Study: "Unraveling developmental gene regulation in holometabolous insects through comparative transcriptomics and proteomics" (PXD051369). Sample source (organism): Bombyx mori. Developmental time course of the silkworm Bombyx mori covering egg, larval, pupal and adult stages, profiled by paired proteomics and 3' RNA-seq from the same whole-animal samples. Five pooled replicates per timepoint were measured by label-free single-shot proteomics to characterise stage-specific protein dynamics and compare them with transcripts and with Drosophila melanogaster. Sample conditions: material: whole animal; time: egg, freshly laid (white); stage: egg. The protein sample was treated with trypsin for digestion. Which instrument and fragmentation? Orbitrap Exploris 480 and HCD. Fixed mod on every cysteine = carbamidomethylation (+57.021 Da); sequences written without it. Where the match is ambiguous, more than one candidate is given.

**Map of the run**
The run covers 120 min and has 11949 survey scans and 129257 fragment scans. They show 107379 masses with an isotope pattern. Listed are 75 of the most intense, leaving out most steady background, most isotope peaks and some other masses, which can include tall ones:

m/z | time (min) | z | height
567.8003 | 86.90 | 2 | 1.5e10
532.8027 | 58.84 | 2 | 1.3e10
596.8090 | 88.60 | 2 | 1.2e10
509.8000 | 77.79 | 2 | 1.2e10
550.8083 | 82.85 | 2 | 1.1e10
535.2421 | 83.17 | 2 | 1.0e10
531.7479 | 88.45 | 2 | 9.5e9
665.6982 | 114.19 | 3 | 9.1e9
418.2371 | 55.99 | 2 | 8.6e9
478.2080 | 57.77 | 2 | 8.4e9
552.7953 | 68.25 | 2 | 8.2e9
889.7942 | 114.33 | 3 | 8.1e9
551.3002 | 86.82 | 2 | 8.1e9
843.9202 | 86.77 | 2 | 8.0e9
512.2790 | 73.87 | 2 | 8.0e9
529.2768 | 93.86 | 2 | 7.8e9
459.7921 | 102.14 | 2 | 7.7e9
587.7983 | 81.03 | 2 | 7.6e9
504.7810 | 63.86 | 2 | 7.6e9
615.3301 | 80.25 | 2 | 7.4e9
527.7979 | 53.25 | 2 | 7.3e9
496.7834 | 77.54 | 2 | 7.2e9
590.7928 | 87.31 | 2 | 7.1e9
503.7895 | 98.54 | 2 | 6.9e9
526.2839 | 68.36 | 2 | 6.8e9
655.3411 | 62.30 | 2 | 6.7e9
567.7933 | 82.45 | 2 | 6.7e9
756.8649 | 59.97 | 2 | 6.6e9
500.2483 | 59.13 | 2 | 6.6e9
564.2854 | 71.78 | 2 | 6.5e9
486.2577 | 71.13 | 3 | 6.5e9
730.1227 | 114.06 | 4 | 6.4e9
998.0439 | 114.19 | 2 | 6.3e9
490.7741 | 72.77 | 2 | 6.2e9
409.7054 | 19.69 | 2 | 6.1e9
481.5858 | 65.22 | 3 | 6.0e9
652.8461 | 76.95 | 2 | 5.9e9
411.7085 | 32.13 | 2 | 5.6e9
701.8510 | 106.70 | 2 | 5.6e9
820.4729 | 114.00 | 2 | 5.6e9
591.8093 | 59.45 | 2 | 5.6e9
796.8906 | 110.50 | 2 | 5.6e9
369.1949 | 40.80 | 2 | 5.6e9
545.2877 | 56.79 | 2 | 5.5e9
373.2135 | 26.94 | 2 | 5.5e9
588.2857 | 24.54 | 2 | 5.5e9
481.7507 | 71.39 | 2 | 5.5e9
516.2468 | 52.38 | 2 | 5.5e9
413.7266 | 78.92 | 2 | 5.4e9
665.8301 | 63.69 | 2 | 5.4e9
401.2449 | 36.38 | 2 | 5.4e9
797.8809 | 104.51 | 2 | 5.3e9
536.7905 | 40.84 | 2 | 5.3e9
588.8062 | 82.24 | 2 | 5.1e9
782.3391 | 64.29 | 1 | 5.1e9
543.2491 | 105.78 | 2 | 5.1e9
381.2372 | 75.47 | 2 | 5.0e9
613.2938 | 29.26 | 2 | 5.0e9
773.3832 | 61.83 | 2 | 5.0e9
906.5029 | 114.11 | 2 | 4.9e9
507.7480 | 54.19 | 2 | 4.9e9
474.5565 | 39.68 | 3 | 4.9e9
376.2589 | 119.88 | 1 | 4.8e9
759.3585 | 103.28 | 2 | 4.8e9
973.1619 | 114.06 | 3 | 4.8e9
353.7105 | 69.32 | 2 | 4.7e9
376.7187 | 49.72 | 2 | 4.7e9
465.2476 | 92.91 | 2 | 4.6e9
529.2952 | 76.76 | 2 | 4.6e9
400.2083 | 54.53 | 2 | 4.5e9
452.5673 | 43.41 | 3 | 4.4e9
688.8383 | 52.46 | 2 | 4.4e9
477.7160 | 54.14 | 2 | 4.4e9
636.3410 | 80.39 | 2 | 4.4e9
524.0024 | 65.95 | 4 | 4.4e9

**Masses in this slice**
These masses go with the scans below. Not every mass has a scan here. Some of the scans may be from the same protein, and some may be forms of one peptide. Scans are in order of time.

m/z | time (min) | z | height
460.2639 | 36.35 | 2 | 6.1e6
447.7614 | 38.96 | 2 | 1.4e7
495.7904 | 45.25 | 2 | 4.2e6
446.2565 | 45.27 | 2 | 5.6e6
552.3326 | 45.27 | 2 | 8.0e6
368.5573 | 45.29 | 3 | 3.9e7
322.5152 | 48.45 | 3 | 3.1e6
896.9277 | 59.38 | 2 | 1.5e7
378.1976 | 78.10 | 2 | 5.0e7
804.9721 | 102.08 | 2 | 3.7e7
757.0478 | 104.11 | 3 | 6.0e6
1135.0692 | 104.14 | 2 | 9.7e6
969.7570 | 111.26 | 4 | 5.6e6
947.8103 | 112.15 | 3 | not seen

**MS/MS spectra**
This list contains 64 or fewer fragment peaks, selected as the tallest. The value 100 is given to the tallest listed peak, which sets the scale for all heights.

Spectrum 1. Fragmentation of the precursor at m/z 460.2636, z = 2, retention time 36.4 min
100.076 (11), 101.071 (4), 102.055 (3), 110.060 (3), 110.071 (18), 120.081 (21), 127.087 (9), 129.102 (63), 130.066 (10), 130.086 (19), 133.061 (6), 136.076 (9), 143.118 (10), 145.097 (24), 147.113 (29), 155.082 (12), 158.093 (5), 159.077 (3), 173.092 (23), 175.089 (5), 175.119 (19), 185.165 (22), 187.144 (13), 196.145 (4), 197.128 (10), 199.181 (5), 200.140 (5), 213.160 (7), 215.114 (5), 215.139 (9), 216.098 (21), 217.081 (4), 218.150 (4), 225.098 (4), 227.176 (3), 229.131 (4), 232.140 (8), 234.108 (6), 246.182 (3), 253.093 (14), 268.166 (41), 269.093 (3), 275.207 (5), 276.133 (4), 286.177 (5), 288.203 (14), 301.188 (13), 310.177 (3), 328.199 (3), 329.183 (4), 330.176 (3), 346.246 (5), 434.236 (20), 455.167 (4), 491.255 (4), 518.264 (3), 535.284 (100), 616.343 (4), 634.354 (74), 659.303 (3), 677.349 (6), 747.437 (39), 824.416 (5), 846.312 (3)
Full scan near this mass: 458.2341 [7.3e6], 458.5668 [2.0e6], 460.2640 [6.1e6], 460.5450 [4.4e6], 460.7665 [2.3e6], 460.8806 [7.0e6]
Candidates, best first:
1. ATLVTSTAR (near certain, 99%)
From: DUF1907 domain-containing protein (101745847, A0A8R2QUA0)
Explained peaks:
100.076 11 unassigned
101.071 4 unassigned
102.055 3 unassigned
110.060 3 unassigned
110.071 18 unassigned
120.081 21 unassigned
127.087 9 unassigned
129.102 63 unassigned
130.066 10 unassigned
130.086 19 unassigned
133.061 6 unassigned
136.076 9 unassigned
143.118 10 unassigned
145.097 24 a2
147.113 29 unassigned
155.082 12 b2-H2O
158.093 5 y1-NH3
159.077 3 unassigned
173.092 23 b2
175.089 5 unassigned
175.119 19 y1
185.165 22 internal LV-CO
187.144 13 internal TL-CO
196.145 4 unassigned
197.128 10 internal TL-H2O
199.181 5 unassigned
200.140 5 unassigned
213.160 7 internal LV
215.114 5 unassigned
215.139 9 internal TL
216.098 21 unassigned
217.081 4 unassigned
218.150 4 unassigned
225.098 4 unassigned
227.176 3 unassigned
229.131 4 y2-NH3
232.140 8 unassigned
234.108 6 unassigned
246.182 3 unassigned
253.093 14 unassigned
268.166 41 b3-H2O
269.093 3 unassigned
275.207 5 unassigned
276.133 4 unassigned
286.177 5 b3
288.203 14 unassigned
301.188 13 unassigned
310.177 3 unassigned
328.199 3 unassigned
329.183 4 unassigned
330.176 3 y3-NH3
346.246 5 unassigned
434.236 20 y4
455.167 4 unassigned
491.255 4 unassigned
518.264 3 unassigned
535.284 100 y5
616.343 4 y6-H2O
634.354 74 y6
659.303 3 unassigned
677.349 6 unassigned
747.437 39 y7
824.416 5 unassigned
846.312 3 unassigned

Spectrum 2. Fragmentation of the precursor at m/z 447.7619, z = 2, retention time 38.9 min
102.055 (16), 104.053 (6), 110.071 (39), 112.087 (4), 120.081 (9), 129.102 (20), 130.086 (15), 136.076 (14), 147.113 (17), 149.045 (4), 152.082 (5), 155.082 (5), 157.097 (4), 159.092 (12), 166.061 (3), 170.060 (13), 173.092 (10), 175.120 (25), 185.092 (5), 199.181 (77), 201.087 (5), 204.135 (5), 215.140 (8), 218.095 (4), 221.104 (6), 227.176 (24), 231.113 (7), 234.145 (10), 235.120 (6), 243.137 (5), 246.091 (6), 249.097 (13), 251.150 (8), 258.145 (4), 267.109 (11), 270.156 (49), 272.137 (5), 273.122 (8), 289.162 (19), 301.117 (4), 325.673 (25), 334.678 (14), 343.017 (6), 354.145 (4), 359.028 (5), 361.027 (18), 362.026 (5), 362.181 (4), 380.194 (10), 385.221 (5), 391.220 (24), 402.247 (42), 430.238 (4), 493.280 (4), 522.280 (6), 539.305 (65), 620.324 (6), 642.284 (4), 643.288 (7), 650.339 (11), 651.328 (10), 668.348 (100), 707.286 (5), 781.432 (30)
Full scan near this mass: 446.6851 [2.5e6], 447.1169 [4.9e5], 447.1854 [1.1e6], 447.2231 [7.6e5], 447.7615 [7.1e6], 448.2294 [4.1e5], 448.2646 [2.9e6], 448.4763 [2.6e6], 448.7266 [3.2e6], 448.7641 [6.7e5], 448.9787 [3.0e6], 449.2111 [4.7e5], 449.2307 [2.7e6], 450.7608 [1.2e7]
Candidates, best first:
1. LLEHLNR (near certain, 99%)
From: DUF1907 domain-containing protein (101745847, A0A8R2QUA0)
Explained peaks:
102.055 16 immonium E
104.053 6 unassigned
110.071 39 immonium H
112.087 4 immonium R-NH3
120.081 9 unassigned
129.102 20 unassigned
130.086 15 unassigned
136.076 14 unassigned
147.113 17 unassigned
149.045 4 unassigned
152.082 5 unassigned
155.082 5 unassigned
157.097 4 unassigned
159.092 12 unassigned
166.061 3 unassigned
170.060 13 unassigned
173.092 10 unassigned
175.120 25 y1
185.092 5 unassigned
199.181 77 a2
201.087 5 unassigned
204.135 5 unassigned
215.140 8 unassigned
218.095 4 unassigned
221.104 6 unassigned
227.176 24 b2
231.113 7 unassigned
234.145 10 unassigned
235.120 6 unassigned
243.137 5 unassigned
246.091 6 unassigned
249.097 13 internal EH-H2O
251.150 8 internal HL
258.145 4 unassigned
267.109 11 internal EH
270.156 49 y4^2+
272.137 5 y2-NH3
273.122 8 unassigned
289.162 19 y2
301.117 4 unassigned
325.673 25 y5-H2O^2+
334.678 14 y5^2+
343.017 6 unassigned
354.145 4 unassigned
359.028 5 unassigned
361.027 18 unassigned
362.026 5 unassigned
362.181 4 internal LEH-H2O
380.194 10 internal LEH
385.221 5 y3-NH3
391.220 24 y6^2+
402.247 42 y3
430.238 4 unassigned
493.280 4 b4
522.280 6 y4-NH3
539.305 65 y4
620.324 6 unassigned
642.284 4 unassigned
643.288 7 unassigned
650.339 11 y5-H2O
651.328 10 y5-NH3
668.348 100 y5
707.286 5 unassigned
781.432 30 y6

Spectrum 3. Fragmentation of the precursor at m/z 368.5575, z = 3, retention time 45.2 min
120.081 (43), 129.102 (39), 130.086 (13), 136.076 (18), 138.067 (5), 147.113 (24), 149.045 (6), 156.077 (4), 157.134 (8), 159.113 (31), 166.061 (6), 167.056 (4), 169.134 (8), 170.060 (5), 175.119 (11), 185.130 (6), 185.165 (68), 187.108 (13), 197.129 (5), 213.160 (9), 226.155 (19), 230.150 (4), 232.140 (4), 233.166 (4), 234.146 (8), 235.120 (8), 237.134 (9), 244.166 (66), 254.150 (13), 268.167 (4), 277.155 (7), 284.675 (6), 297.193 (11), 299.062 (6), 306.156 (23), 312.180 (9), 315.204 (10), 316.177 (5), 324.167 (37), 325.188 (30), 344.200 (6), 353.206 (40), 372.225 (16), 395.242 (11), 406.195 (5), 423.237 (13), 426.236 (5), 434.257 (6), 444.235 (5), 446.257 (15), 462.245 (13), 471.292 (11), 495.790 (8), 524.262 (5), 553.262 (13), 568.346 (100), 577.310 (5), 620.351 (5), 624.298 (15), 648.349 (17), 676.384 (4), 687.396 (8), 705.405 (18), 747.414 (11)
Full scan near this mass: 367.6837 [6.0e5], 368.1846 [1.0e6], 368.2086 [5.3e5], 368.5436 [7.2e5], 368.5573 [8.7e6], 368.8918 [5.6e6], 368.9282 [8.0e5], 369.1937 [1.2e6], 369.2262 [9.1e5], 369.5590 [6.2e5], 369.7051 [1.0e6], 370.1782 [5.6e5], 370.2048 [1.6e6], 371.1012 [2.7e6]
Candidates, best first:
1. IVSVHPVGAPK (near certain, 99%)
From: DUF1907 domain-containing protein (101745847, A0A8R2QUA0)
Explained peaks:
120.081 43 unassigned
129.102 39 y1-H2O
130.086 13 y1-NH3
136.076 18 unassigned
138.067 5 unassigned
147.113 24 y1
149.045 6 unassigned
156.077 4 unassigned
157.134 8 unassigned
159.113 31 internal VS-CO
166.061 6 unassigned
167.056 4 unassigned
169.134 8 internal PV-CO
170.060 5 unassigned
175.119 11 unassigned
185.130 6 unassigned
185.165 68 a2
187.108 13 internal VS
197.129 5 internal PV
213.160 9 b2
226.155 19 y2-H2O
230.150 4 unassigned
232.140 4 unassigned
233.166 4 unassigned
234.146 8 unassigned
235.120 8 internal HP
237.134 9 internal VH
244.166 66 y2
254.150 13 internal PVG
268.167 4 unassigned
277.155 7 unassigned
284.675 6 y6^2+
297.193 11 y3-H2O
299.062 6 unassigned
306.156 23 internal SVH-H2O
312.180 9 unassigned
315.204 10 y3
316.177 5 unassigned
324.167 37 internal SVH
325.188 30 internal PVGA
344.200 6 unassigned
353.206 40 y7^2+
372.225 16 y4
395.242 11 unassigned
406.195 5 unassigned
423.237 13 internal VSVH
426.236 5 unassigned
434.257 6 unassigned
444.235 5 unassigned
446.257 15 y9^2+
462.245 13 unassigned
471.292 11 y5
495.790 8 y10^2+
524.262 5 unassigned
553.262 13 unassigned
568.346 100 y6
577.310 5 unassigned
620.351 5 unassigned
624.298 15 unassigned
648.349 17 unassigned
676.384 4 unassigned
687.396 8 unassigned
705.405 18 y7
747.414 11 unassigned

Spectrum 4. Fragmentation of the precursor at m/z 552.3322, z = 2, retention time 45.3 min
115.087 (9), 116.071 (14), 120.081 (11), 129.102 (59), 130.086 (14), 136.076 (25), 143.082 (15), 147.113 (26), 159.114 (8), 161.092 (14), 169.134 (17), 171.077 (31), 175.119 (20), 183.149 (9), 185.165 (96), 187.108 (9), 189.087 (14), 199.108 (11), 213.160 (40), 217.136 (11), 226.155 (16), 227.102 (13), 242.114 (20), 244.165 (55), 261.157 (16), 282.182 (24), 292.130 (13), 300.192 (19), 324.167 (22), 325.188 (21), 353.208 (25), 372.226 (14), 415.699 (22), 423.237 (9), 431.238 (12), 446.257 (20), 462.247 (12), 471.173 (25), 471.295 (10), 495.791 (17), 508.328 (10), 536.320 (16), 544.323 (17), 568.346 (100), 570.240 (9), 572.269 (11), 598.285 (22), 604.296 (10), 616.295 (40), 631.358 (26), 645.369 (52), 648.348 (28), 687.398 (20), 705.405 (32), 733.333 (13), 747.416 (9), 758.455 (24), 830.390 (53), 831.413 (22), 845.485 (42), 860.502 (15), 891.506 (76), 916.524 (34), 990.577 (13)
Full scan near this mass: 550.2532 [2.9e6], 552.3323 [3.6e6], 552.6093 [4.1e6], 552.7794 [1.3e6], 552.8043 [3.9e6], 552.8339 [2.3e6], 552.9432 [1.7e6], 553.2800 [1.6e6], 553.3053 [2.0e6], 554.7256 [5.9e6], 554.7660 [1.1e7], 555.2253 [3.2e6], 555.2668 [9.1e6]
Same neutral mass as scan 3, in a different charge state and at about the same time. Recurring here: scan 3's y2, y4, y5, y6, y7, y7^2+, y9^2+ and y10^2+.
Candidates, best first:
1. IVSVHPVGAPK (near certain, 99%)
From: DUF1907 domain-containing protein (101745847, A0A8R2QUA0)
Explained peaks:
115.087 9 unassigned
116.071 14 unassigned
120.081 11 unassigned
129.102 59 y1-H2O
130.086 14 y1-NH3
136.076 25 unassigned
143.082 15 unassigned
147.113 26 y1
159.114 8 unassigned
161.092 14 unassigned
169.134 17 unassigned
171.077 31 unassigned
175.119 20 unassigned
183.149 9 unassigned
185.165 96 a2
187.108 9 unassigned
189.087 14 unassigned
199.108 11 unassigned
213.160 40 b2
217.136 11 unassigned
226.155 16 y2-H2O
227.102 13 unassigned
242.114 20 unassigned
244.165 55 y2
261.157 16 unassigned
282.182 24 b3-H2O
292.130 13 unassigned
300.192 19 b3
324.167 22 internal SVH
325.188 21 internal PVGA
353.208 25 y7^2+
372.226 14 y4
415.699 22 unassigned
423.237 9 internal VSVH
431.238 12 unassigned
446.257 20 y9^2+
462.247 12 unassigned
471.173 25 unassigned
471.295 10 y5
495.791 17 y10^2+
508.328 10 a5
536.320 16 b5
544.323 17 unassigned
568.346 100 y6
570.240 9 unassigned
572.269 11 unassigned
598.285 22 unassigned
604.296 10 unassigned
616.295 40 unassigned
631.358 26 unassigned
645.369 52 unassigned
648.348 28 unassigned
687.398 20 unassigned
705.405 32 y7
733.333 13 unassigned
747.416 9 unassigned
758.455 24 unassigned
830.390 53 unassigned
831.413 22 unassigned
845.485 42 unassigned
860.502 15 b9
891.506 76 y9
916.524 34 unassigned
990.577 13 y10
Apparently also in the isolation window: AAKDETPLPEEDVNK (3+, m/z 552.61): b2 143.082, y2 261.157, y5 604.296, b6 616.295, y6 733.333, y7 830.390

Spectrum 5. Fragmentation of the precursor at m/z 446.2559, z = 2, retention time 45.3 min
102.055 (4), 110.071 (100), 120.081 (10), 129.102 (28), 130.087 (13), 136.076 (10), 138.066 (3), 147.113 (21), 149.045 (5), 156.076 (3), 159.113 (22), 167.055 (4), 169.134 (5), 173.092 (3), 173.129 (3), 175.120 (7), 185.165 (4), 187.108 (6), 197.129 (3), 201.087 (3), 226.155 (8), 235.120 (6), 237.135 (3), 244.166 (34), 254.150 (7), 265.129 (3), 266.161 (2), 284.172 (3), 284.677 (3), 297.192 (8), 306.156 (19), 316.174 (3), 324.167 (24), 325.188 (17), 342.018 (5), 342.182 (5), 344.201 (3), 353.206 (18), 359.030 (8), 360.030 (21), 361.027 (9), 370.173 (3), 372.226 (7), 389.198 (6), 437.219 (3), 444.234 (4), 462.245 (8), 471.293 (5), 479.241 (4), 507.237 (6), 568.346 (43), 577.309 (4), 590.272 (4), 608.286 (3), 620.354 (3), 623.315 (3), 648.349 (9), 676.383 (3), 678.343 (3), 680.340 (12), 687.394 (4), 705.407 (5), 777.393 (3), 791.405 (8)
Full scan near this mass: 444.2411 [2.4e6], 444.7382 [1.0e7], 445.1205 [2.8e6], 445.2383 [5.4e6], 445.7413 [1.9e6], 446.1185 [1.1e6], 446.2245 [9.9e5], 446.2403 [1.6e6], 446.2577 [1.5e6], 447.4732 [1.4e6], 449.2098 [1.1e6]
Relative to scan 4, this peptide measures about 212.15 Da lighter. The two peak together, so the shorter may have broken off the longer in the ion source. The peaks in common include scan 4's y1, y2, y4, y5, y6, y7 and y7^2+. Moved by the same mass: scan 4's b5 to 324.167 (b3 here), b9 to 648.349 (b7 here).
Candidates, best first:
1. SVHPVGAPK (near certain, 99%)
From: DUF1907 domain-containing protein (101745847, A0A8R2QUA0)
Explained peaks:
102.055 4 unassigned
110.071 100 immonium H
120.081 10 unassigned
129.102 28 y1-H2O
130.087 13 y1-NH3
136.076 10 unassigned
138.066 3 unassigned
147.113 21 y1
149.045 5 unassigned
156.076 3 unassigned
159.113 22 a2
167.055 4 unassigned
169.134 5 internal PV-CO
173.092 3 unassigned
173.129 3 unassigned
175.120 7 unassigned
185.165 4 unassigned
187.108 6 b2
197.129 3 internal PV
201.087 3 unassigned
226.155 8 y2-H2O
235.120 6 internal HP
237.135 3 internal VH
244.166 34 y2
254.150 7 internal PVG
265.129 3 unassigned
266.161 2 unassigned
284.172 3 unassigned
284.677 3 y6^2+
297.192 8 y3-H2O
306.156 19 b3-H2O
316.174 3 unassigned
324.167 24 b3
325.188 17 internal PVGA
342.018 5 unassigned
342.182 5 unassigned
344.201 3 unassigned
353.206 18 y7^2+
359.030 8 unassigned
360.030 21 unassigned
361.027 9 unassigned
370.173 3 unassigned
372.226 7 y4
389.198 6 unassigned
437.219 3 unassigned
444.234 4 unassigned
462.245 8 unassigned
471.293 5 y5
479.241 4 unassigned
507.237 6 unassigned
568.346 43 y6
577.309 4 b6
590.272 4 unassigned
608.286 3 unassigned
620.354 3 a7
623.315 3 unassigned
648.349 9 b7
676.383 3 unassigned
678.343 3 unassigned
680.340 12 unassigned
687.394 4 unassigned
705.407 5 y7
777.393 3 unassigned
791.405 8 unassigned

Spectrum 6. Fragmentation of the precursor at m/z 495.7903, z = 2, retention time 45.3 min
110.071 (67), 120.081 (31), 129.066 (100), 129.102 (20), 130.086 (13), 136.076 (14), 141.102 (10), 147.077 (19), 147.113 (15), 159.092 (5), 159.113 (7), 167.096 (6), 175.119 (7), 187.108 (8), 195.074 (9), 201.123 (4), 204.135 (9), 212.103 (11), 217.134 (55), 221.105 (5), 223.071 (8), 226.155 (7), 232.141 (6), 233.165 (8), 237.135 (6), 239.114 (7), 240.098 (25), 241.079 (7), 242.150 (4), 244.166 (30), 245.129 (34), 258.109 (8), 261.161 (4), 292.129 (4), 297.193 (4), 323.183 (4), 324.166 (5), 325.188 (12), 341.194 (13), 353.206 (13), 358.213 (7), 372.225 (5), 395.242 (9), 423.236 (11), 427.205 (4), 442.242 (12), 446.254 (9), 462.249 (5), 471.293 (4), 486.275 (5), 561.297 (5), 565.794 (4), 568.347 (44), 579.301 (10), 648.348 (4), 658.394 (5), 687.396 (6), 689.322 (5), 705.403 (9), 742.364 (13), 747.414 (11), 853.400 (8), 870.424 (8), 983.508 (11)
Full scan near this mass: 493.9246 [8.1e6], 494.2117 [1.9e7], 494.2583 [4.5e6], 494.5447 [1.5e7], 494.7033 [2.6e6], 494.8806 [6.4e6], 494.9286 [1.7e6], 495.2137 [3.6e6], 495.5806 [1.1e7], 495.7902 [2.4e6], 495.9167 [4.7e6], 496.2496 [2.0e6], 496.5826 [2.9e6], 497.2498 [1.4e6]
Relative to scan 5, the neutral mass is about 99.07 Da heavier. The two peak together, so the shorter may have broken off the longer in the ion source. Recurring here: that scan's y1, y2, y4, y5, y6, y7 and y7^2+. Moved by the same mass: scan 5's b3 to 423.236 (b4 here), b7 to 747.414 (b8 here).
Candidates, best first:
1. VSVHPVGAPK (near certain, 99%)
From: DUF1907 domain-containing protein (101745847, A0A8R2QUA0)
Explained peaks:
110.071 67 immonium H
120.081 31 unassigned
129.066 100 unassigned
129.102 20 y1-H2O
130.086 13 y1-NH3
136.076 14 unassigned
141.102 10 unassigned
147.077 19 unassigned
147.113 15 y1
159.092 5 unassigned
159.113 7 a2
167.096 6 unassigned
175.119 7 unassigned
187.108 8 b2
195.074 9 unassigned
201.123 4 unassigned
204.135 9 unassigned
212.103 11 unassigned
217.134 55 unassigned
221.105 5 unassigned
223.071 8 unassigned
226.155 7 y2-H2O
232.141 6 unassigned
233.165 8 unassigned
237.135 6 unassigned
239.114 7 unassigned
240.098 25 unassigned
241.079 7 unassigned
242.150 4 unassigned
244.166 30 y2
245.129 34 unassigned
258.109 8 unassigned
261.161 4 unassigned
292.129 4 unassigned
297.193 4 y3-H2O
323.183 4 unassigned
324.166 5 internal SVH
325.188 12 internal PVGA
341.194 13 unassigned
353.206 13 y7^2+
358.213 7 unassigned
372.225 5 y4
395.242 9 a4
423.236 11 b4
427.205 4 unassigned
442.242 12 unassigned
446.254 9 y9^2+
462.249 5 unassigned
471.293 4 y5
486.275 5 unassigned
561.297 5 unassigned
565.794 4 unassigned
568.347 44 y6
579.301 10 unassigned
648.348 4 unassigned
658.394 5 unassigned
687.396 6 unassigned
689.322 5 unassigned
705.403 9 y7
742.364 13 unassigned
747.414 11 b8
853.400 8 unassigned
870.424 8 unassigned
983.508 11 unassigned

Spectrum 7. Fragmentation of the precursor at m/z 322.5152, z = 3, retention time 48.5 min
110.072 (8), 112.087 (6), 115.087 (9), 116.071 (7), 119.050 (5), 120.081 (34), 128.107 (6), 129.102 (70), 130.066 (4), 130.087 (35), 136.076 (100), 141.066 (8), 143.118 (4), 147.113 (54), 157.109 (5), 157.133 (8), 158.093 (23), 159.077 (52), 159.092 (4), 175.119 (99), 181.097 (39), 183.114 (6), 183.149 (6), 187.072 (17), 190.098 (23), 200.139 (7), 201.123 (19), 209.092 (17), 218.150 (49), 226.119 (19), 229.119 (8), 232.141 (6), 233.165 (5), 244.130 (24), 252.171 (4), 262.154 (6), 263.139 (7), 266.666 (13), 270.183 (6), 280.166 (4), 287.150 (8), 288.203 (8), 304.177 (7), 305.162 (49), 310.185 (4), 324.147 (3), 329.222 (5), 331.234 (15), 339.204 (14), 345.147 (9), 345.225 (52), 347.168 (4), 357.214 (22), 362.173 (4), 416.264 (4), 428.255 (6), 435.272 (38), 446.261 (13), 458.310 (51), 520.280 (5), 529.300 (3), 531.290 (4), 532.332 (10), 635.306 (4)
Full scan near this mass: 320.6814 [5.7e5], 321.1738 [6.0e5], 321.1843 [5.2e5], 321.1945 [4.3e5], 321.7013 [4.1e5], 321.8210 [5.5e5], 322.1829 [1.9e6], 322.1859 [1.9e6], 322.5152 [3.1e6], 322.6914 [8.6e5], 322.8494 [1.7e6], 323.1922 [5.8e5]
Candidates, best first:
1. DKIYDLAK (near certain, 99%)
From: DUF1907 domain-containing protein (101745847, A0A8R2QUA0)
Explained peaks:
110.072 8 unassigned
112.087 6 unassigned
115.087 9 unassigned
116.071 7 unassigned
119.050 5 unassigned
120.081 34 unassigned
128.107 6 unassigned
129.102 70 y1-H2O
130.066 4 unassigned
130.087 35 y1-NH3
136.076 100 immonium Y
141.066 8 unassigned
143.118 4 unassigned
147.113 54 y1
157.109 5 unassigned
157.133 8 unassigned
158.093 23 unassigned
159.077 52 unassigned
159.092 4 unassigned
175.119 99 unassigned
181.097 39 unassigned
183.114 6 unassigned
183.149 6 unassigned
187.072 17 unassigned
190.098 23 unassigned
200.139 7 y2-H2O
201.123 19 y2-NH3
209.092 17 unassigned
218.150 49 y2
226.119 19 b2-H2O
229.119 8 unassigned
232.141 6 unassigned
233.165 5 unassigned
244.130 24 b2
252.171 4 unassigned
262.154 6 unassigned
263.139 7 unassigned
266.666 13 unassigned
270.183 6 unassigned
280.166 4 unassigned
287.150 8 unassigned
288.203 8 unassigned
304.177 7 unassigned
305.162 49 unassigned
310.185 4 unassigned
324.147 3 unassigned
329.222 5 a3
331.234 15 y3
339.204 14 b3-H2O
345.147 9 unassigned
345.225 52 unassigned
347.168 4 unassigned
357.214 22 b3
362.173 4 unassigned
416.264 4 unassigned
428.255 6 y4-H2O
435.272 38 unassigned
446.261 13 y4
458.310 51 unassigned
520.280 5 b4
529.300 3 unassigned
531.290 4 unassigned
532.332 10 unassigned
635.306 4 b5

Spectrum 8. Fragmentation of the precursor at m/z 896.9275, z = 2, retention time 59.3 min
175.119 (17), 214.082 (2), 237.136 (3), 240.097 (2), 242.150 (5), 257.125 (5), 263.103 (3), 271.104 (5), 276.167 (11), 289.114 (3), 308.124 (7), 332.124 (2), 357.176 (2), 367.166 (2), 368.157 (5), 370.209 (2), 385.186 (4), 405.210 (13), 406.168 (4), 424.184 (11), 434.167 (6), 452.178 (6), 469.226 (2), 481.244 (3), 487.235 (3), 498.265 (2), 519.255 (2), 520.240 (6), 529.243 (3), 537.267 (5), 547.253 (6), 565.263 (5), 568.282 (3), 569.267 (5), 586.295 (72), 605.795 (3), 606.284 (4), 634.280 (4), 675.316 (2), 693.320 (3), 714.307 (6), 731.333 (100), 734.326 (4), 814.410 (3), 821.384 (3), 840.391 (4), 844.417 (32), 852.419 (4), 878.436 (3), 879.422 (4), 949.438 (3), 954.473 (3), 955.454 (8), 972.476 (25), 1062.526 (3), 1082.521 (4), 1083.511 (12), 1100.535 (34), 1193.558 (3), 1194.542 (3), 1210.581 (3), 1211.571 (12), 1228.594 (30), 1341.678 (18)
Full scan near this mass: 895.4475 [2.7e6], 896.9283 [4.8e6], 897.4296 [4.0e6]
Candidates, best first:
1. GSSGYLQQQLPNDETR (near certain, 99%)
From: DUF1907 domain-containing protein (101745847, A0A8R2QUA0)
Explained peaks:
175.119 17 y1
214.082 2 b3-H2O
237.136 3 unassigned
240.097 2 unassigned
242.150 5 internal LQ
257.125 5 internal QQ
263.103 3 unassigned
271.104 5 b4-H2O
276.167 11 y2
289.114 3 b4
308.124 7 internal SGY
332.124 2 unassigned
357.176 2 unassigned
367.166 2 unassigned
368.157 5 unassigned
370.209 2 internal LQQ
385.186 4 internal QQQ
405.210 13 y3
406.168 4 unassigned
424.184 11 a5
434.167 6 b5-H2O
452.178 6 b5
469.226 2 unassigned
481.244 3 unassigned
487.235 3 unassigned
498.265 2 internal LQQQ
519.255 2 unassigned
520.240 6 y4
529.243 3 unassigned
537.267 5 a6
547.253 6 b6-H2O
565.263 5 b6
568.282 3 unassigned
569.267 5 unassigned
586.295 72 unassigned
605.795 3 y10-H2O^2+
606.284 4 y10-NH3^2+
634.280 4 y5
675.316 2 b7-H2O
693.320 3 b7
714.307 6 y6-NH3
731.333 100 y6
734.326 4 unassigned
814.410 3 unassigned
821.384 3 b8
840.391 4 unassigned
844.417 32 y7
852.419 4 unassigned
878.436 3 unassigned
879.422 4 unassigned
949.438 3 b9
954.473 3 y8-H2O
955.454 8 y8-NH3
972.476 25 y8
1062.526 3 b10
1082.521 4 y9-H2O
1083.511 12 y9-NH3
1100.535 34 y9
1193.558 3 unassigned
1194.542 3 unassigned
1210.581 3 y10-H2O
1211.571 12 y10-NH3
1228.594 30 y10
1341.678 18 y11

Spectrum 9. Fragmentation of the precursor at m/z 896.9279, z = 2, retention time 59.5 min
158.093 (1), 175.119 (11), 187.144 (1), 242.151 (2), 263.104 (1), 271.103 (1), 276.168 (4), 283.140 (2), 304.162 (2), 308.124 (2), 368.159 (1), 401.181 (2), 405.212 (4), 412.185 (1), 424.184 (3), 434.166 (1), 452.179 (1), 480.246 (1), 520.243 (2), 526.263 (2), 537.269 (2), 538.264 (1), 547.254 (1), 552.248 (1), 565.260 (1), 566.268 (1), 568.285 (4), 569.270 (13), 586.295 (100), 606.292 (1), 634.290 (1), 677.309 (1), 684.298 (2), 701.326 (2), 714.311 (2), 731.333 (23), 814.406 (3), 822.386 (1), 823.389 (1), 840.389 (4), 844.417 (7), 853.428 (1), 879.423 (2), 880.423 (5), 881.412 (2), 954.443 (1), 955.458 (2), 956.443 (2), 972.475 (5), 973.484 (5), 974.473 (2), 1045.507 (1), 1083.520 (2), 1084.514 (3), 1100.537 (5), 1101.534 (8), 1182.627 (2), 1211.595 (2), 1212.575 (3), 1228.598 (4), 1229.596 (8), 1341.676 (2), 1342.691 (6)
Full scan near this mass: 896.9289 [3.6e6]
The same precursor as scan 8 and at about the same time. The peaks in common include that scan's y3, y4, y6, y7, y8, y9, y10 and y11.
Candidates, best first:
1. GSSGYLQQQLPNDETR (near certain, 99%)
From: DUF1907 domain-containing protein (101745847, A0A8R2QUA0)
Explained peaks:
158.093 1 y1-NH3
175.119 11 y1
187.144 1 unassigned
242.151 2 unassigned
263.104 1 unassigned
271.103 1 b4-H2O
276.168 4 y2
283.140 2 unassigned
304.162 2 unassigned
308.124 2 internal SGY
368.159 1 unassigned
401.181 2 unassigned
405.212 4 y3
412.185 1 unassigned
424.184 3 a5
434.166 1 b5-H2O
452.179 1 b5
480.246 1 unassigned
520.243 2 y4
526.263 2 unassigned
537.269 2 a6
538.264 1 unassigned
547.254 1 b6-H2O
552.248 1 unassigned
565.260 1 b6
566.268 1 unassigned
568.285 4 unassigned
569.270 13 unassigned
586.295 100 unassigned
606.292 1 y10-NH3^2+
634.290 1 unassigned
677.309 1 unassigned
684.298 2 unassigned
701.326 2 unassigned
714.311 2 y6-NH3
731.333 23 y6
814.406 3 unassigned
822.386 1 unassigned
823.389 1 unassigned
840.389 4 unassigned
844.417 7 y7
853.428 1 unassigned
879.423 2 unassigned
880.423 5 unassigned
881.412 2 unassigned
954.443 1 unassigned
955.458 2 y8-NH3
956.443 2 unassigned
972.475 5 y8
973.484 5 y8 isotope
974.473 2 unassigned
1045.507 1 b10-NH3
1083.520 2 y9-NH3
1084.514 3 y9-NH3 isotope
1100.537 5 y9
1101.534 8 unassigned
1182.627 2 unassigned
1211.595 2 unassigned
1212.575 3 unassigned
1228.598 4 y10
1229.596 8 unassigned
1341.676 2 y11
1342.691 6 unassigned

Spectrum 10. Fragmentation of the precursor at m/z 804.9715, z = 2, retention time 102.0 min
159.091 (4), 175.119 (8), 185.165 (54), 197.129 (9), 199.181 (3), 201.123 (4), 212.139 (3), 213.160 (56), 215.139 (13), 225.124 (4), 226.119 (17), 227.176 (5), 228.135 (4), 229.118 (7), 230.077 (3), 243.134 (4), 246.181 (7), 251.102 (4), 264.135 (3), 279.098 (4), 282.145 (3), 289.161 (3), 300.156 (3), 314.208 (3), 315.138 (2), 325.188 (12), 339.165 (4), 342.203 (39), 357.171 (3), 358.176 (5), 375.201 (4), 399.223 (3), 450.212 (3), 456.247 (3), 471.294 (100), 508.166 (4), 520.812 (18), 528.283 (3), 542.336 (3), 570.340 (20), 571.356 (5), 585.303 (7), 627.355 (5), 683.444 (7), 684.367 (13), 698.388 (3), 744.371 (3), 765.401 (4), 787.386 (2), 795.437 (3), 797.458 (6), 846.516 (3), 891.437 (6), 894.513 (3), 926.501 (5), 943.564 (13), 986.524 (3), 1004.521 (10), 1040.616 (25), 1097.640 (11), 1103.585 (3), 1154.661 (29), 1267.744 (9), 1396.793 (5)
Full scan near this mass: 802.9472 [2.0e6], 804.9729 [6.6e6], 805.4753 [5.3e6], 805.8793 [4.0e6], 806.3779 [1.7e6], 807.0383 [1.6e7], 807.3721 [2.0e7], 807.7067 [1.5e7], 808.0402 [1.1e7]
Candidates, best first:
1. LVEIGGPPYLVPQVK (near certain, 99%)
From: DUF1907 domain-containing protein (101745847, A0A8R2QUA0)
Explained peaks:
159.091 4 unassigned
175.119 8 unassigned
185.165 54 a2
197.129 9 internal VP
199.181 3 unassigned
201.123 4 internal VE-CO
212.139 3 unassigned
213.160 56 b2
215.139 13 internal EI-CO
225.124 4 internal EI-H2O
226.119 17 internal PQ
227.176 5 unassigned
228.135 4 internal QV
229.118 7 internal VE
230.077 3 unassigned
243.134 4 internal EI
246.181 7 y2
251.102 4 unassigned
264.135 3 unassigned
279.098 4 unassigned
282.145 3 internal EIG-H2O
289.161 3 unassigned
300.156 3 internal EIG
314.208 3 a3
315.138 2 unassigned
325.188 12 internal VPQ
339.165 4 unassigned
342.203 39 b3
357.171 3 unassigned
358.176 5 internal PPY
375.201 4 unassigned
399.223 3 internal VEIG
450.212 3 unassigned
456.247 3 unassigned
471.294 100 y4
508.166 4 unassigned
520.812 18 y9^2+
528.283 3 unassigned
542.336 3 unassigned
570.340 20 unassigned
571.356 5 unassigned
585.303 7 unassigned
627.355 5 unassigned
683.444 7 y6
684.367 13 unassigned
698.388 3 internal PYLVPQ
744.371 3 unassigned
765.401 4 unassigned
787.386 2 unassigned
795.437 3 unassigned
797.458 6 unassigned
846.516 3 y7
891.437 6 unassigned
894.513 3 unassigned
926.501 5 b9
943.564 13 y8
986.524 3 unassigned
1004.521 10 unassigned
1040.616 25 y9
1097.640 11 y10
1103.585 3 unassigned
1154.661 29 y11
1267.744 9 y12
1396.793 5 y13

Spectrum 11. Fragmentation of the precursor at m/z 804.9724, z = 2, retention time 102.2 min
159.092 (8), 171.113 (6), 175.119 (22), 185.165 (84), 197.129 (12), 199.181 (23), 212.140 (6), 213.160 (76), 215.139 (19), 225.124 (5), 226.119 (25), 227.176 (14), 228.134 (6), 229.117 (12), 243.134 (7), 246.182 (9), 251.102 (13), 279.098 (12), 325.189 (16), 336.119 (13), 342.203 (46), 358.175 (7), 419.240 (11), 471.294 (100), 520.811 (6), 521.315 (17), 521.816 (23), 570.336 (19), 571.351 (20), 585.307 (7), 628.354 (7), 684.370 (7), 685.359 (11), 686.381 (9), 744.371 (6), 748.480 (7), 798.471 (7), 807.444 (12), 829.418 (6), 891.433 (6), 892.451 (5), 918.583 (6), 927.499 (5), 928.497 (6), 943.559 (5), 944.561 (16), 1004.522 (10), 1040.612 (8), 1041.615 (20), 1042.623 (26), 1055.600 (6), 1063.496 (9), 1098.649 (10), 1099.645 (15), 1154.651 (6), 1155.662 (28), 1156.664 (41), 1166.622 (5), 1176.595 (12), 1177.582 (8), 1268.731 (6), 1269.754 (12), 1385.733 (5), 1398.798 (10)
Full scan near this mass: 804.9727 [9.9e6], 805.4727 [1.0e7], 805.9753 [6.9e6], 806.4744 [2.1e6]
Same precursor as scan 10 and at about the same time. Shared peaks include that scan's b2, b3, y2, y4, y8, y9, y9^2+ and y11.
Candidates, best first:
1. LVEIGGPPYLVPQVK (near certain, 99%)
From: DUF1907 domain-containing protein (101745847, A0A8R2QUA0)
Explained peaks:
159.092 8 unassigned
171.113 6 unassigned
175.119 22 unassigned
185.165 84 a2
197.129 12 unassigned
199.181 23 unassigned
212.140 6 unassigned
213.160 76 b2
215.139 19 unassigned
225.124 5 unassigned
226.119 25 unassigned
227.176 14 unassigned
228.134 6 internal IGG
229.117 12 unassigned
243.134 7 unassigned
246.182 9 y2
251.102 13 unassigned
279.098 12 unassigned
325.189 16 internal VPQ
336.119 13 unassigned
342.203 46 b3
358.175 7 internal PPY
419.240 11 unassigned
471.294 100 y4
520.811 6 y9^2+
521.315 17 unassigned
521.816 23 unassigned
570.336 19 unassigned
571.351 20 unassigned
585.307 7 unassigned
628.354 7 unassigned
684.370 7 unassigned
685.359 11 unassigned
686.381 9 unassigned
744.371 6 unassigned
748.480 7 unassigned
798.471 7 unassigned
807.444 12 unassigned
829.418 6 unassigned
891.433 6 unassigned
892.451 5 unassigned
918.583 6 unassigned
927.499 5 unassigned
928.497 6 unassigned
943.559 5 y8
944.561 16 unassigned
1004.522 10 unassigned
1040.612 8 y9
1041.615 20 unassigned
1042.623 26 unassigned
1055.600 6 unassigned
1063.496 9 unassigned
1098.649 10 unassigned
1099.645 15 unassigned
1154.651 6 y11
1155.662 28 unassigned
1156.664 41 unassigned
1166.622 5 unassigned
1176.595 12 unassigned
1177.582 8 unassigned
1268.731 6 unassigned
1269.754 12 unassigned
1385.733 5 unassigned
1398.798 10 unassigned

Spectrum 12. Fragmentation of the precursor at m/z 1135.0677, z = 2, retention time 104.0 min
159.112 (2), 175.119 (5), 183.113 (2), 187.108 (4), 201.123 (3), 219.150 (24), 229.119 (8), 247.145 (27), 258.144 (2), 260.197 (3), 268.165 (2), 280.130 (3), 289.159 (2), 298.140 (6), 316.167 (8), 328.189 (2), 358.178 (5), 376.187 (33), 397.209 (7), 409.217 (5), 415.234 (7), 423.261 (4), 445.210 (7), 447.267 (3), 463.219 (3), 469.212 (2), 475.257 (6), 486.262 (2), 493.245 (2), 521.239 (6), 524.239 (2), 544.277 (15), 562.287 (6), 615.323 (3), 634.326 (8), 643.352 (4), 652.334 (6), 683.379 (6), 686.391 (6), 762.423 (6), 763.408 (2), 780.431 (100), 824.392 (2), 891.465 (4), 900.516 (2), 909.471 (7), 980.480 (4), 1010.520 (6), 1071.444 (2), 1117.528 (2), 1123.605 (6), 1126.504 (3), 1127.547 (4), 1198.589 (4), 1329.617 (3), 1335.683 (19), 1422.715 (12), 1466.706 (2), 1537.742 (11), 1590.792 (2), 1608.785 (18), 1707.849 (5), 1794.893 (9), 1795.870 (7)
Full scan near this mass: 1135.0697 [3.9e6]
Candidates, best first:
1. FVEVSVADSPDLTEPPYYLK (near certain, 99%)
From: DUF1907 domain-containing protein (101745847, A0A8R2QUA0)
Explained peaks:
159.112 2 internal VS-CO
175.119 5 unassigned
183.113 2 unassigned
187.108 4 internal VS
201.123 3 internal VE-CO
219.150 24 a2
229.119 8 internal VE
247.145 27 b2
258.144 2 internal SVA
260.197 3 y2
268.165 2 unassigned
280.130 3 unassigned
289.159 2 unassigned
298.140 6 unassigned
316.167 8 unassigned
328.189 2 internal VEV
358.178 5 b3-H2O
376.187 33 b3
397.209 7 unassigned
409.217 5 unassigned
415.234 7 unassigned
423.261 4 y3
445.210 7 unassigned
447.267 3 unassigned
463.219 3 unassigned
469.212 2 unassigned
475.257 6 b4
486.262 2 unassigned
493.245 2 unassigned
521.239 6 internal PPYY
524.239 2 unassigned
544.277 15 b5-H2O
562.287 6 b5
615.323 3 unassigned
634.326 8 internal PPYYL
643.352 4 b6-H2O
652.334 6 unassigned
683.379 6 y5
686.391 6 unassigned
762.423 6 unassigned
763.408 2 y6-NH3
780.431 100 y6
824.392 2 unassigned
891.465 4 y7-H2O
900.516 2 unassigned
909.471 7 y7
980.480 4 unassigned
1010.520 6 y8
1071.444 2 unassigned
1117.528 2 unassigned
1123.605 6 y9
1126.504 3 unassigned
1127.547 4 unassigned
1198.589 4 unassigned
1329.617 3 unassigned
1335.683 19 y11
1422.715 12 y12
1466.706 2 unassigned
1537.742 11 y13
1590.792 2 unassigned
1608.785 18 y14
1707.849 5 y15
1794.893 9 y16
1795.870 7 unassigned

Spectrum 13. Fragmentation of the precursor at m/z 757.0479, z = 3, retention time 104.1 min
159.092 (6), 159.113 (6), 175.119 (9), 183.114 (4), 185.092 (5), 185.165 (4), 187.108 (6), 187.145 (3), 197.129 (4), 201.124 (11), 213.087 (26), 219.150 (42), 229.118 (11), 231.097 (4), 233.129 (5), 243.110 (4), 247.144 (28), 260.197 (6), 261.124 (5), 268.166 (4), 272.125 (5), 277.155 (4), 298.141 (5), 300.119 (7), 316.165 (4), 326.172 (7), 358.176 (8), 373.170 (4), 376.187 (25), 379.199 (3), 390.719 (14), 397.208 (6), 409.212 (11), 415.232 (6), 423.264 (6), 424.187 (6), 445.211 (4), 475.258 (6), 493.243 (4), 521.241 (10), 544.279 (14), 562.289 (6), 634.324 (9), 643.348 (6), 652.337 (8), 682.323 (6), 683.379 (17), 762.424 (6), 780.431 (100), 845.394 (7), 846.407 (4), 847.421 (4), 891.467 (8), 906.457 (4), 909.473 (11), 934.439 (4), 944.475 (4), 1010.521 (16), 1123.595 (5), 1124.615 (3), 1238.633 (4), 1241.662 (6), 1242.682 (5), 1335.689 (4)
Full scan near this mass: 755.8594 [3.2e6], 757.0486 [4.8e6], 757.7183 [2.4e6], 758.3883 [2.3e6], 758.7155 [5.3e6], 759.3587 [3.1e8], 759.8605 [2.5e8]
Same neutral mass as scan 12, at another charge and at about the same time. Shared peaks include scan 12's y2, y3, y5, y6, y7, y8, y9 and y11.
Candidates, best first:
1. FVEVSVADSPDLTEPPYYLK (near certain, 99%)
From: DUF1907 domain-containing protein (101745847, A0A8R2QUA0)
Explained peaks:
159.092 6 unassigned
159.113 6 internal VS-CO
175.119 9 unassigned
183.114 4 unassigned
185.092 5 internal SP
185.165 4 unassigned
187.108 6 internal VS
187.145 3 unassigned
197.129 4 unassigned
201.124 11 internal VE-CO
213.087 26 internal PD
219.150 42 a2
229.118 11 internal VE
231.097 4 internal TE
233.129 5 internal PY-CO
243.110 4 unassigned
247.144 28 b2
260.197 6 y2
261.124 5 internal PY
268.166 4 unassigned
272.125 5 unassigned
277.155 4 internal YL
298.141 5 unassigned
300.119 7 internal DSP
316.165 4 unassigned
326.172 7 internal PDL
358.176 8 b3-H2O
373.170 4 internal SVAD
376.187 25 b3
379.199 3 unassigned
390.719 14 y6^2+
397.208 6 unassigned
409.212 11 unassigned
415.232 6 unassigned
423.264 6 y3
424.187 6 internal PYY
445.211 4 unassigned
475.258 6 b4
493.243 4 unassigned
521.241 10 internal PPYY
544.279 14 b5-H2O
562.289 6 b5
634.324 9 internal PPYYL
643.348 6 b6-H2O
652.337 8 unassigned
682.323 6 unassigned
683.379 17 y5
762.424 6 unassigned
780.431 100 y6
845.394 7 unassigned
846.407 4 unassigned
847.421 4 b8
891.467 8 y7-H2O
906.457 4 unassigned
909.473 11 y7
934.439 4 unassigned
944.475 4 unassigned
1010.521 16 y8
1123.595 5 y9
1124.615 3 unassigned
1238.633 4 y10
1241.662 6 unassigned
1242.682 5 unassigned
1335.689 4 y11

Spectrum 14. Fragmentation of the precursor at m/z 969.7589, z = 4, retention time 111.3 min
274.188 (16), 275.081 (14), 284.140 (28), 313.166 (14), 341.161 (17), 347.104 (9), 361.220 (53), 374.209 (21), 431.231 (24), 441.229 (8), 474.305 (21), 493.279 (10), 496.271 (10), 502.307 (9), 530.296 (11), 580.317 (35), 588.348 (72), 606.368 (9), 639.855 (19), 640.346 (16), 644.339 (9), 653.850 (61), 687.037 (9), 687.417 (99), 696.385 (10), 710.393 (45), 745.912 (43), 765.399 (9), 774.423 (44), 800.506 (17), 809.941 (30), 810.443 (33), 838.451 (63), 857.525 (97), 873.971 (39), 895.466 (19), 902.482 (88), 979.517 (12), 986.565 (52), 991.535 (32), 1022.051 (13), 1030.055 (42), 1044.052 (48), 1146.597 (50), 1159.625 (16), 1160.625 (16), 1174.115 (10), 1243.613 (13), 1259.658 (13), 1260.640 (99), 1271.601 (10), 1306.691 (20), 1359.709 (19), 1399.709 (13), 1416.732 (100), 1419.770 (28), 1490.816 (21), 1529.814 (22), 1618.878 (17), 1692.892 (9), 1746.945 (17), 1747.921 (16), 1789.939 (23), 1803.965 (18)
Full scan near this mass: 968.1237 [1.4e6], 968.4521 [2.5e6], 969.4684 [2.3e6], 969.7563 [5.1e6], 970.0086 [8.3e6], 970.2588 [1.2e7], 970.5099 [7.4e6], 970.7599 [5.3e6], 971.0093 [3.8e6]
Candidates, best first:
1. LLEHLNRDPAFLAGAGAGPWPYLGVNCEGIVNLSVR (near certain, 99%)
From: DUF1907 domain-containing protein (101745847, A0A8R2QUA0)
Explained peaks:
274.188 16 y2
275.081 14 internal NC
284.140 28 internal PW
313.166 14 unassigned
341.161 17 internal GPW
347.104 9 internal CEG
361.220 53 y3
374.209 21 internal PYL
431.231 24 internal PYLG
441.229 8 unassigned
474.305 21 y4
493.279 10 b4
496.271 10 b8^2+
502.307 9 unassigned
530.296 11 internal PYLGV
580.317 35 b10^2+
588.348 72 y5
606.368 9 b5
639.855 19 unassigned
640.346 16 unassigned
644.339 9 internal PYLGVN
653.850 61 b11^2+
687.037 9 unassigned
687.417 99 y6
696.385 10 unassigned
710.393 45 b12^2+
745.912 43 b13^2+
765.399 9 unassigned
774.423 44 b14^2+
800.506 17 y7
809.941 30 b15^2+
810.443 33 b15^2+ isotope
838.451 63 b16^2+
857.525 97 y8
873.971 39 b17^2+
895.466 19 y16^2+
902.482 88 b18^2+
979.517 12 unassigned
986.565 52 y9
991.535 32 b8
1022.051 13 unassigned
1030.055 42 unassigned
1044.052 48 b20^2+
1146.597 50 y10
1159.625 16 b10
1160.625 16 b10 isotope
1174.115 10 b22^2+
1243.613 13 y11-NH3
1259.658 13 unassigned
1260.640 99 y11
1271.601 10 unassigned
1306.691 20 b11
1359.709 19 y12
1399.709 13 y13-NH3
1416.732 100 y13
1419.770 28 b12
1490.816 21 b13
1529.814 22 y14
1618.878 17 b15
1692.892 9 y15
1746.945 17 b17
1747.921 16 unassigned
1789.939 23 y16
1803.965 18 b18

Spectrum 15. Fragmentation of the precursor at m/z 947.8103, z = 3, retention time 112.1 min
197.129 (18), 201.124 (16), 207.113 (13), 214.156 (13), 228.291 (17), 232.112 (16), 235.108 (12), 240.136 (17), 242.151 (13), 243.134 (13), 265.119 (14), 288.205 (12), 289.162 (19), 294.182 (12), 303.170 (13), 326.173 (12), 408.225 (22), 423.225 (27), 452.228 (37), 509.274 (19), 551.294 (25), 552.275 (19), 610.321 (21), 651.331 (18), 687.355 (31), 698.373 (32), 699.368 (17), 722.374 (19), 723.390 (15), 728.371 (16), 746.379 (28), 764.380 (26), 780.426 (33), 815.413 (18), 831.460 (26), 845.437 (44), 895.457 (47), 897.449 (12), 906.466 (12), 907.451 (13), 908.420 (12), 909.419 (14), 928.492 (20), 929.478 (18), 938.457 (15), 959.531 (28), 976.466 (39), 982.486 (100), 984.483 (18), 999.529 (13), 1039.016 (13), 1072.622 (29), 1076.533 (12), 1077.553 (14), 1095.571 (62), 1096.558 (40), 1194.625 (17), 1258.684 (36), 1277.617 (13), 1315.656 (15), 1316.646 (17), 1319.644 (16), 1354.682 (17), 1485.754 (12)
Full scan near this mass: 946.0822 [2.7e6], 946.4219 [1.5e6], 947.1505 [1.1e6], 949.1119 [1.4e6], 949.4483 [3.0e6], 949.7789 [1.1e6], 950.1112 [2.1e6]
Candidates, best first:
1. EKELYTPPLDEVACVLSN[Deamidated]GLTTNFK isolated at M+2 (very likely, 90%)
From: DUF1907 domain-containing protein (101745847, A0A8R2QUA0)
Explained peaks:
197.129 18 unassigned
201.124 16 unassigned
207.113 13 unassigned
214.156 13 unassigned
228.291 17 unassigned
232.112 16 unassigned
235.108 12 unassigned
240.136 17 b2-H2O
242.151 13 unassigned
243.134 13 unassigned
265.119 14 unassigned
288.205 12 unassigned
289.162 19 unassigned
294.182 12 y2
303.170 13 unassigned
326.173 12 internal PLD
408.225 22 y3
423.225 27 internal PPLD
452.228 37 unassigned
509.274 19 y4
551.294 25 unassigned
552.275 19 unassigned
610.321 21 y5
651.331 18 unassigned
687.355 31 unassigned
698.373 32 unassigned
699.368 17 unassigned
722.374 19 unassigned
723.390 15 unassigned
728.371 16 unassigned
746.379 28 b6-H2O
764.380 26 b6
780.426 33 y7
815.413 18 unassigned
831.460 26 unassigned
845.437 44 unassigned
895.457 47 y8
897.449 12 unassigned
906.466 12 unassigned
907.451 13 unassigned
908.420 12 unassigned
909.419 14 unassigned
928.492 20 unassigned
929.478 18 b16^2+
938.457 15 unassigned
959.531 28 unassigned
976.466 39 unassigned
982.486 100 y9
984.483 18 unassigned
999.529 13 unassigned
1039.016 13 unassigned
1072.622 29 unassigned
1076.533 12 unassigned
1077.553 14 y10-H2O
1095.571 62 y10
1096.558 40 unassigned
1194.625 17 y11
1258.684 36 unassigned
1277.617 13 unassigned
1315.656 15 b11
1316.646 17 unassigned
1319.644 16 unassigned
1354.682 17 y12
1485.754 12 b13

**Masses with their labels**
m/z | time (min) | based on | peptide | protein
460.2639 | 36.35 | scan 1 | ATLVTSTAR | DUF1907 domain-containing protein (A0A8R2QUA0)
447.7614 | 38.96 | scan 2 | LLEHLNR | DUF1907 domain-containing protein (A0A8R2QUA0)
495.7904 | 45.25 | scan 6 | VSVHPVGAPK | DUF1907 domain-containing protein (A0A8R2QUA0)
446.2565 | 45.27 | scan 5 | SVHPVGAPK | DUF1907 domain-containing protein (A0A8R2QUA0)
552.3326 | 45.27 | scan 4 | IVSVHPVGAPK | DUF1907 domain-containing protein (A0A8R2QUA0)
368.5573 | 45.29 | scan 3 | IVSVHPVGAPK | DUF1907 domain-containing protein (A0A8R2QUA0)
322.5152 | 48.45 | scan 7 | DKIYDLAK | DUF1907 domain-containing protein (A0A8R2QUA0)
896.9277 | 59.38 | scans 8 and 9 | GSSGYLQQQLPNDETR | DUF1907 domain-containing protein (A0A8R2QUA0)
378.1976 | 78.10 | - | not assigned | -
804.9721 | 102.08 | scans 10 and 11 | LVEIGGPPYLVPQVK | DUF1907 domain-containing protein (A0A8R2QUA0)
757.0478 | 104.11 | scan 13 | FVEVSVADSPDLTEPPYYLK | DUF1907 domain-containing protein (A0A8R2QUA0)
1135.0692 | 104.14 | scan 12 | FVEVSVADSPDLTEPPYYLK | DUF1907 domain-containing protein (A0A8R2QUA0)
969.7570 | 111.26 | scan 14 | LLEHLNRDPAFLAGAGAGPWPYLGVNCEGIVNLSVR | DUF1907 domain-containing protein (A0A8R2QUA0)
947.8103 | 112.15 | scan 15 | EKELYTPPLDEVACVLSN[Deamidated]GLTTNFK isolated at M+2 | DUF1907 domain-containing protein (A0A8R2QUA0)

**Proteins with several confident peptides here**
- Scans 1, 2, 3, 4, 5, 6, 7, 8, 9, 10, 11, 12, 13, 14 and 15: 11 peptides of DUF1907 domain-containing protein (101745847, A0A8R2QUA0). These scans cover residues 18-26, 39-83, 93-107, 109-152 and 162-188 of its 353 residues.